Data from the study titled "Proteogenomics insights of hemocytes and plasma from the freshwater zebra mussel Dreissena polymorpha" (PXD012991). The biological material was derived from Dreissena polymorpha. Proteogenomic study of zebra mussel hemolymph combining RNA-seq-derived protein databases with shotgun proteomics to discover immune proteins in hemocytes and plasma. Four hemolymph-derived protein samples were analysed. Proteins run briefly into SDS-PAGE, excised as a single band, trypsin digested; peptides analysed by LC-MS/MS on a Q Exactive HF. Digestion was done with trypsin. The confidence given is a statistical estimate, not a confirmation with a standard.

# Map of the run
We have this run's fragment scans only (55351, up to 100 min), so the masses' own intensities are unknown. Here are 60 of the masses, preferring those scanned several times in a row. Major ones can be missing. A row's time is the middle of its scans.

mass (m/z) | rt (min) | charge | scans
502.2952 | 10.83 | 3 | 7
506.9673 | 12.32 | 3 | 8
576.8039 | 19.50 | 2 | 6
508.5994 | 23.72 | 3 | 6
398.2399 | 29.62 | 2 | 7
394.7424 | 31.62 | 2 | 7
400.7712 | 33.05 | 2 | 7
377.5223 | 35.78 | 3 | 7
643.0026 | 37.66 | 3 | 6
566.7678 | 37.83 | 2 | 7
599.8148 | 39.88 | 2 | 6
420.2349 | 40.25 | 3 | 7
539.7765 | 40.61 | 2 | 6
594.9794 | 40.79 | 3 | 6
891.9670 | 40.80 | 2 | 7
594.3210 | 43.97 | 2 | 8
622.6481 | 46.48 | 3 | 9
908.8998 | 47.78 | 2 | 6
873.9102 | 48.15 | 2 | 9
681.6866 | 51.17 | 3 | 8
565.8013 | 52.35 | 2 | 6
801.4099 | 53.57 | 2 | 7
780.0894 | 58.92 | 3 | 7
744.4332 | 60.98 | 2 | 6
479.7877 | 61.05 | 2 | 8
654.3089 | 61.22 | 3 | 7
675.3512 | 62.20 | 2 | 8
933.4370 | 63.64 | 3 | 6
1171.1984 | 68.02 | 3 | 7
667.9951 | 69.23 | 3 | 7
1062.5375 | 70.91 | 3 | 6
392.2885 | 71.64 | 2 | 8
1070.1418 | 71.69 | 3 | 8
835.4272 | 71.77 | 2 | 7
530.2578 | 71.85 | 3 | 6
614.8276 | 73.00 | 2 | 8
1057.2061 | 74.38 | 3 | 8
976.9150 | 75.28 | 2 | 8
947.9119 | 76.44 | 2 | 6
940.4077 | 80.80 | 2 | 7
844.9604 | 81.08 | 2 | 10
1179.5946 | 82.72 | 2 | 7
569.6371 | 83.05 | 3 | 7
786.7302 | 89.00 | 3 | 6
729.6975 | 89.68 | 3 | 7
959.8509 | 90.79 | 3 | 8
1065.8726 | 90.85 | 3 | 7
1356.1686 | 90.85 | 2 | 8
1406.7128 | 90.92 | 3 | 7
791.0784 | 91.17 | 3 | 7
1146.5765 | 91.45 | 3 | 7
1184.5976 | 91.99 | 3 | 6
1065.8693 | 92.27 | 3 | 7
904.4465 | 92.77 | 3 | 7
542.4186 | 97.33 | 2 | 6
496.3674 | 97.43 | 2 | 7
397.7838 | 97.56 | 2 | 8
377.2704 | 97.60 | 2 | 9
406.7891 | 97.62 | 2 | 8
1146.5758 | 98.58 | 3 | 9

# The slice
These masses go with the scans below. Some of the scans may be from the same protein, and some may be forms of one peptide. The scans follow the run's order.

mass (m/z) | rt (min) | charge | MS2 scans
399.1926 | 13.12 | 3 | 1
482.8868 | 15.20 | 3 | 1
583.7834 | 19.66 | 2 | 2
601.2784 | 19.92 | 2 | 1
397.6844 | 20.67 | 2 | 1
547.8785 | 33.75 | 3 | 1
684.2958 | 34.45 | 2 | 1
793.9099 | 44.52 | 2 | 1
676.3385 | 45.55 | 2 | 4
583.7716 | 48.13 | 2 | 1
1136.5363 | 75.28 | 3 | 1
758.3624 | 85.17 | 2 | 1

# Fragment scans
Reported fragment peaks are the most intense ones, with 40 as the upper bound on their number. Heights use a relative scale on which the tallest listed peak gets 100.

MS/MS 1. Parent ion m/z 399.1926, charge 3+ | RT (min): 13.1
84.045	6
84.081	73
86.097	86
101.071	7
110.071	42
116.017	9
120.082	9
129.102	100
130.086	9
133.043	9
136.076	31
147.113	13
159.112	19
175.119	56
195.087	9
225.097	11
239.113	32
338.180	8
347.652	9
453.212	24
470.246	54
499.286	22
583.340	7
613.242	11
Possible identities: {"THVDC[Carbamidomethyl]IASHR": 0.99}
From: aspartate carbamoyltransferase (DPMN_037620, A0A9D4RPC5)
Labelled peaks: 175.119 [y1]; 470.246 [y4]; 583.340 [y5]; 239.113 [b2]; 338.180 [b3]; 453.212 [b4]; 613.242 [b5]; 225.097 [SH internal]; 86.097 [immonium L/I]; 110.071 [immonium H]; 133.043 [immonium C(cam)]

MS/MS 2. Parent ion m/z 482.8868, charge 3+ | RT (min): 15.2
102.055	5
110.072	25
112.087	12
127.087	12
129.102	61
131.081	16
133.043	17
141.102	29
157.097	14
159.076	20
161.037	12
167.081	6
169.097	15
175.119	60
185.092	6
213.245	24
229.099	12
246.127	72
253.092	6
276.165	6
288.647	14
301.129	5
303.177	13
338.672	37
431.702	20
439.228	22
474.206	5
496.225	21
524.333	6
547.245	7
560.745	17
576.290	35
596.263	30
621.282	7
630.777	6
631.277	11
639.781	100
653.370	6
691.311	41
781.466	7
Possible identities: {"APSAEEADEESRR": 0.99}
From: Asparagine synthetase [glutamine-hydrolyzing] (DPMN_014774, A0A9D4NBL2)
Labelled peaks: 175.119 [y1]; 338.672 [y5^2]; 431.702 [y7^2]; 496.225 [y8^2]; 560.745 [y9^2]; 596.263 [y10^2]; 639.781 [y11^2]; 169.097 [b2]; 630.777 [y11-H2O^2]; 141.102 [a2]; 131.081 [SA-CO internal]; 157.097 [PS-CO internal]; 159.076 [SA internal]; 167.081 [PS-H2O internal]; 185.092 [PS internal]; 102.055 [immonium E]; 112.087 [immonium R-NH3]

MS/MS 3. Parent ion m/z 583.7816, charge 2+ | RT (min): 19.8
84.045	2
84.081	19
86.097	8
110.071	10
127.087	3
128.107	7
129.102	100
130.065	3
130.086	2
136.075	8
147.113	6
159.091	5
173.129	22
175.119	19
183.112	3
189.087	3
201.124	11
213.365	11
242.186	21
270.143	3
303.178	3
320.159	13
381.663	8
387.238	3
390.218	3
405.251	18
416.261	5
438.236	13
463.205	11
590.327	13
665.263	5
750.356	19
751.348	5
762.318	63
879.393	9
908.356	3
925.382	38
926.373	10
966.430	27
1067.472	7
Possible identities: {"VTSEC[Carbamidomethyl]SSLQR": 0.90}
From: General vesicular transport factor p115 (DPMN_035638, A0A9D4M7N3)
Labelled peaks: 175.119 [y1]; 303.178 [y2]; 416.261 [y3]; 590.327 [y5]; 750.356 [y6]; 879.393 [y7]; 966.430 [y8]; 1067.472 [y9]; 201.124 [b2]; 183.112 [b2-H2O]; 270.143 [b3-H2O]; 173.129 [a2]; 84.045 [immonium E-H2O]; 86.097 [immonium L/I]
Probably mixed in: LKYPSDC[Carbamidomethyl]QR [z=2] - 242.186 [b2]; 405.251 [b3]; 463.205 [y3]; 665.263 [y5]; 762.318 [y6]; 925.382 [y7]

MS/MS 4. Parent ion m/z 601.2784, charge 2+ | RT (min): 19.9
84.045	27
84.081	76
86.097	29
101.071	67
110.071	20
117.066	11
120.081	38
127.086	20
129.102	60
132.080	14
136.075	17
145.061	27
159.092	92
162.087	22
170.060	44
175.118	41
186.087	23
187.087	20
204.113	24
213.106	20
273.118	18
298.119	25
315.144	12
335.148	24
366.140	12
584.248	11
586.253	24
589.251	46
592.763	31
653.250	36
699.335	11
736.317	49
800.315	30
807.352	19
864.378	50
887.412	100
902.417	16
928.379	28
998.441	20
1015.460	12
Possible identities: {"WQSTINHC[Carbamidomethyl]R": 0.99}
From: phosphoinositide phospholipase C (DPMN_174369, A0A9D4E664)
Labelled peaks: 175.118 [y1]; 335.148 [y2]; 586.253 [y4]; 699.335 [y5]; 887.412 [y7]; 315.144 [b2]; 998.441 [y8-NH3]; 298.119 [b2-NH3]; 592.763 [parent-NH3^2]; 84.045 [immonium Q-NH3]; 86.097 [immonium L/I]; 101.071 [immonium Q]; 110.071 [immonium H]; 159.092 [immonium W]

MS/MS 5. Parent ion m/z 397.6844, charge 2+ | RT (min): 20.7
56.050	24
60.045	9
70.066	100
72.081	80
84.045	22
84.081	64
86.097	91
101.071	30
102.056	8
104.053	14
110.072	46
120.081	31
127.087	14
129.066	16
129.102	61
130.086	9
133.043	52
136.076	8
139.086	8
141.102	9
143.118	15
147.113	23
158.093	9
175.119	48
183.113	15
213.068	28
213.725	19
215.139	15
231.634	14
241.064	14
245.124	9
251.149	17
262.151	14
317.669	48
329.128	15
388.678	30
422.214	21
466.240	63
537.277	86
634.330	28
Possible identities: {"C[Carbamidomethyl]PAGFSR": 0.99}
From: EGF-like domain-containing protein (DPMN_004896, A0A9D4MSG1)
Labelled peaks: 175.119 [y1]; 262.151 [y2]; 466.240 [y4]; 537.277 [y5]; 634.330 [y6]; 317.669 [y6^2]; 329.128 [b3]; 158.093 [y1-NH3]; 245.124 [y2-NH3]; 133.043 [a1]; 388.678 [parent-H2O^2]; 101.071 [AG-CO internal]; 129.066 [AG internal]; 60.045 [immonium S]; 70.066 [immonium P]; 120.081 [immonium F]

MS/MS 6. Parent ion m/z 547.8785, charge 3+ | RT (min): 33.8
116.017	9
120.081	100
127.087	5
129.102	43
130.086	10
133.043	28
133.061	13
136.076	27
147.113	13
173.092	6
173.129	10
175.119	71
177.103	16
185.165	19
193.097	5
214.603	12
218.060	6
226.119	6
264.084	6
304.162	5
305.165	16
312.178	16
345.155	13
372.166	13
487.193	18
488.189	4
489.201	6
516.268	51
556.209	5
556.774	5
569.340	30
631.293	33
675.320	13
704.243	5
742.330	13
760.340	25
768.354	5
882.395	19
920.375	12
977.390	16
Possible identities: {"QGGFDC[Carbamidomethyl]GC[Carbamidomethyl]EDGFHR": 0.99}
From: EGF-like domain-containing protein (DPMN_004896, A0A9D4MSG1)
Labelled peaks: 175.119 [y1]; 312.178 [y2]; 516.268 [y4]; 631.293 [y5]; 760.340 [y6]; 920.375 [y7]; 977.390 [y8]; 489.201 [y8^2]; 742.330 [y6-H2O]; 372.166 [b4-H2O]; 487.193 [b5-H2O]; 704.243 [b7-H2O]; 218.060 [C[Carbamidomethyl]G internal]; 120.081 [immonium F]; 133.043 [immonium C(cam)]

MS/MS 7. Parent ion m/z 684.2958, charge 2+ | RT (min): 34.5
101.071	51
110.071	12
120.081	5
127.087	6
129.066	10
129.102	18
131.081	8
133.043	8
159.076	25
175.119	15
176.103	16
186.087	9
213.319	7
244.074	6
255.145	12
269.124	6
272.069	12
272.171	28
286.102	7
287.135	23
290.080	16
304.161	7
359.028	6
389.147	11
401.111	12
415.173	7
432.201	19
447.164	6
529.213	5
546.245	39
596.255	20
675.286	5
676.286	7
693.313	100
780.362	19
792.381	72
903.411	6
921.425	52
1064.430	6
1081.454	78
Possible identities: {"TGQC[Carbamidomethyl]EVFNC[Carbamidomethyl]PR": 0.99}
From: EGF-like domain-containing protein (DPMN_004896, A0A9D4MSG1)
Labelled peaks: 175.119 [y1]; 272.171 [y2]; 432.201 [y3]; 546.245 [y4]; 693.313 [y5]; 792.381 [y6]; 921.425 [y7]; 1081.454 [y8]; 159.076 [b2]; 287.135 [b3]; 447.164 [b4]; 255.145 [y2-NH3]; 415.173 [y3-NH3]; 529.213 [y4-NH3]; 676.286 [y5-NH3]; 903.411 [y7-H2O]; 1064.430 [y8-NH3]; 596.255 [y9-H2O^2]; 269.124 [b3-H2O]; 131.081 [a2]; 186.087 [GQ internal]; 272.069 [C[Carbamidomethyl]E-H2O internal]; 290.080 [C[Carbamidomethyl]E internal]; 389.147 [C[Carbamidomethyl]EV internal]; 101.071 [immonium Q]; 120.081 [immonium F]; 133.043 [immonium C(cam)]

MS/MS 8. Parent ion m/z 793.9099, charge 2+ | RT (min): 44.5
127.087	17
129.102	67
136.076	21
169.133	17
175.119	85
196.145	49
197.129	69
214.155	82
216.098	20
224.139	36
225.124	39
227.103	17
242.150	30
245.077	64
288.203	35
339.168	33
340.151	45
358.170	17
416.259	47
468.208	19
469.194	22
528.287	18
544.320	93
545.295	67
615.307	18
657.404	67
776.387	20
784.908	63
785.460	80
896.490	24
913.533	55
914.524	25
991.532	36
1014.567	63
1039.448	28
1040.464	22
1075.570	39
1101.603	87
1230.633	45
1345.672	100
Possible identities: {"QLDESTQQIQQLR": 0.99}
From: General vesicular transport factor p115 (DPMN_035638, A0A9D4M7N3)
Labelled peaks: 175.119 [y1]; 288.203 [y2]; 416.259 [y3]; 544.320 [y4]; 657.404 [y5]; 785.460 [y6]; 1014.567 [y8]; 1101.603 [y9]; 1345.672 [y11]; 242.150 [b2]; 896.490 [y7-NH3]; 224.139 [b2-H2O]; 225.124 [b2-NH3]; 339.168 [b3-H2O]; 340.151 [b3-NH3]; 468.208 [b4-H2O]; 469.194 [b4-NH3]; 214.155 [a2]; 784.908 [parent-H2O^2]; 245.077 [DE internal]; 358.170 [TQQ internal]

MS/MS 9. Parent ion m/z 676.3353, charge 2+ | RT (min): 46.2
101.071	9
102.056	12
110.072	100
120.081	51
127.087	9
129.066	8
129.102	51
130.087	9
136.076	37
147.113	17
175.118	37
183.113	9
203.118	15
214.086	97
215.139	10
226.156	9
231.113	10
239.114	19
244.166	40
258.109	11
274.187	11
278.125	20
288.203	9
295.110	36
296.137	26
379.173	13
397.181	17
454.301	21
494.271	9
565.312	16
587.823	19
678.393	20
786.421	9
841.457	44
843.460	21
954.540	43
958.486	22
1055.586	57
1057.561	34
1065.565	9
Possible identities: {"FM[Oxidation]VDGGSSTPLPK": 0.99}
From: Uroporphyrinogen decarboxylase (DPMN_083574, A0A9D4BB84)
Labelled peaks: 147.113 [y1]; 244.166 [y2]; 454.301 [y4]; 786.421 [y8]; 843.460 [y9]; 958.486 [y10]; 1057.561 [y11]; 295.110 [b2]; 129.102 [y1-H2O]; 130.087 [y1-NH3]; 226.156 [y2-H2O]; 231.113 [b2-CH4SO]; 120.081 [immonium F]
Probably mixed in: SAHTLYLAGVYR [z=2] - 175.118 [y1]; 296.137 [b3]; 397.181 [b4]; 494.271 [y4]; 565.312 [y5]; 678.393 [y6]; 841.457 [y7]; 954.540 [y8]; 1055.586 [y9]

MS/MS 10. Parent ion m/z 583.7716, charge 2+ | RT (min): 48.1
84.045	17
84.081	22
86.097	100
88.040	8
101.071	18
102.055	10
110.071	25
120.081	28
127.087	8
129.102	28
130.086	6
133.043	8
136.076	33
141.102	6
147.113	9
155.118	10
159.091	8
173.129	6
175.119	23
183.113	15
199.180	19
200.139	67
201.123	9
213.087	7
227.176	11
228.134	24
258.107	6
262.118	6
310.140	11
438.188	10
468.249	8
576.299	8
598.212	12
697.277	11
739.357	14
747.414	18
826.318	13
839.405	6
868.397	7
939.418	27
Possible identities: {"NIIEVC[Carbamidomethyl]C[Carbamidomethyl]MK": 0.99}
From: EGF-like domain-containing protein (DPMN_004896, A0A9D4MSG1)
Labelled peaks: 147.113 [y1]; 438.188 [y3]; 598.212 [y4]; 697.277 [y5]; 826.318 [y6]; 939.418 [y7]; 228.134 [b2]; 129.102 [y1-H2O]; 130.086 [y1-NH3]; 200.139 [a2]; 199.180 [II-CO internal]; 227.176 [II internal]; 84.045 [immonium E-H2O]; 84.081 [immonium K-NH3]; 86.097 [immonium L/I]; 102.055 [immonium E]; 133.043 [immonium C(cam)]

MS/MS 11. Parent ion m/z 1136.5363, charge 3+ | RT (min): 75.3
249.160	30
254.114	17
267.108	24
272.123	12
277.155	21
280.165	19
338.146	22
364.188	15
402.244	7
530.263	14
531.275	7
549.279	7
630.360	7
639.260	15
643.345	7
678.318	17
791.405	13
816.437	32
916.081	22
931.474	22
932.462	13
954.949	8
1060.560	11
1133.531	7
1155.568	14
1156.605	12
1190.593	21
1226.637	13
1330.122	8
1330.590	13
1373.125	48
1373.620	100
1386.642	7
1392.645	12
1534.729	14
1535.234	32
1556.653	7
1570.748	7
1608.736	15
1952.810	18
Possible identities: {"IYSPSIPGSGHLEIAC[Carbamidomethyl]DSESDMKDWVENIR as its M+2 isotope": 0.90}
From: phosphoinositide phospholipase C (DPMN_174369, A0A9D4E664)
Labelled peaks: 402.244 [y3]; 630.360 [y5]; 816.437 [y6]; 931.474 [y7]; 1190.593 [y9]; 1392.645 [y11]; 1608.736 [y13]; 1373.125 [y24^2]; 277.155 [b2]; 364.188 [b3]; 530.263 [b5-H2O]; 643.345 [b6-H2O]; 249.160 [a2]; 254.114 [SPS-H2O internal]; 272.123 [SPS internal]; 549.279 [PGSGHL internal]; 1373.620 [y24^2+i]

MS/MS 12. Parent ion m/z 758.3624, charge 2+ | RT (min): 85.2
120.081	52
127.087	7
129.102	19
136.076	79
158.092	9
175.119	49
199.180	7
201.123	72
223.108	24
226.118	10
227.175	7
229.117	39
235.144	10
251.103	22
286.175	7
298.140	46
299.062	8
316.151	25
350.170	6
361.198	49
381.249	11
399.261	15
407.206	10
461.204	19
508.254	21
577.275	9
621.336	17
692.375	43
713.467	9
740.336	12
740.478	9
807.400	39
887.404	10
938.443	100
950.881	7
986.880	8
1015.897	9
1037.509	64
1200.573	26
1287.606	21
Possible identities: {"DLSYVMDAITMTR": 0.99}
From: Uroporphyrinogen decarboxylase (DPMN_083574, A0A9D4BB84)
Labelled peaks: 175.119 [y1]; 407.206 [y3]; 508.254 [y4]; 621.336 [y5]; 692.375 [y6]; 807.400 [y7]; 938.443 [y8]; 1037.509 [y9]; 1200.573 [y10]; 1287.606 [y11]; 229.117 [b2]; 316.151 [b3]; 158.092 [y1-NH3]; 298.140 [b3-H2O]; 461.204 [b4-H2O]; 201.123 [a2]; 223.108 [SY-CO internal]; 251.103 [SY internal]; 286.175 [AIT internal]; 350.170 [SYV internal]; 136.076 [immonium Y]

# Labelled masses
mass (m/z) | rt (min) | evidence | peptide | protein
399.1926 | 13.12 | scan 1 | THVDC[Carbamidomethyl]IASHR | aspartate carbamoyltransferase (A0A9D4RPC5)
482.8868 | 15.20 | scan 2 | APSAEEADEESRR | Asparagine synthetase [glutamine-hydrolyzing] (A0A9D4NBL2)
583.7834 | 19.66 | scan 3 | VTSEC[Carbamidomethyl]SSLQR | General vesicular transport factor p115 (A0A9D4M7N3)
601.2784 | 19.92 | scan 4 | WQSTINHC[Carbamidomethyl]R | phosphoinositide phospholipase C (A0A9D4E664)
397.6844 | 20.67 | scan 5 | C[Carbamidomethyl]PAGFSR | EGF-like domain-containing protein (A0A9D4MSG1)
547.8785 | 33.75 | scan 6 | QGGFDC[Carbamidomethyl]GC[Carbamidomethyl]EDGFHR | EGF-like domain-containing protein (A0A9D4MSG1)
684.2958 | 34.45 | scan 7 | TGQC[Carbamidomethyl]EVFNC[Carbamidomethyl]PR | EGF-like domain-containing protein (A0A9D4MSG1)
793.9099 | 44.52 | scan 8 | QLDESTQQIQQLR | General vesicular transport factor p115 (A0A9D4M7N3)
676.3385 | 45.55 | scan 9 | FM[Oxidation]VDGGSSTPLPK | Uroporphyrinogen decarboxylase (A0A9D4BB84)
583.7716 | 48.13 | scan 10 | NIIEVC[Carbamidomethyl]C[Carbamidomethyl]MK | EGF-like domain-containing protein (A0A9D4MSG1)
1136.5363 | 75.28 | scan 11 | IYSPSIPGSGHLEIAC[Carbamidomethyl]DSESDMKDWVENIR as its M+2 isotope | phosphoinositide phospholipase C (A0A9D4E664)
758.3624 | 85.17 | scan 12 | DLSYVMDAITMTR | Uroporphyrinogen decarboxylase (A0A9D4BB84)

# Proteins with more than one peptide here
- Scans 3 and 8: 2 peptides of General vesicular transport factor p115 (DPMN_035638, A0A9D4M7N3). These scans cover residues 688-700 and 808-817 of its 945 residues.
- Scans 4 and 11: 2 peptides of phosphoinositide phospholipase C (DPMN_174369, A0A9D4E664). These scans cover residues 74-82 and 366-395 of its 477 residues.
- Scans 5, 6, 7 and 10: 4 peptides of EGF-like domain-containing protein (DPMN_004896, A0A9D4MSG1). These scans cover residues 63-71, 253-266, 363-373 and 630-636 of its 903 residues.
- Scans 9 and 12: 2 peptides of Uroporphyrinogen decarboxylase (DPMN_083574, A0A9D4BB84). These scans cover residues 164-176 and 198-210 of its 402 residues.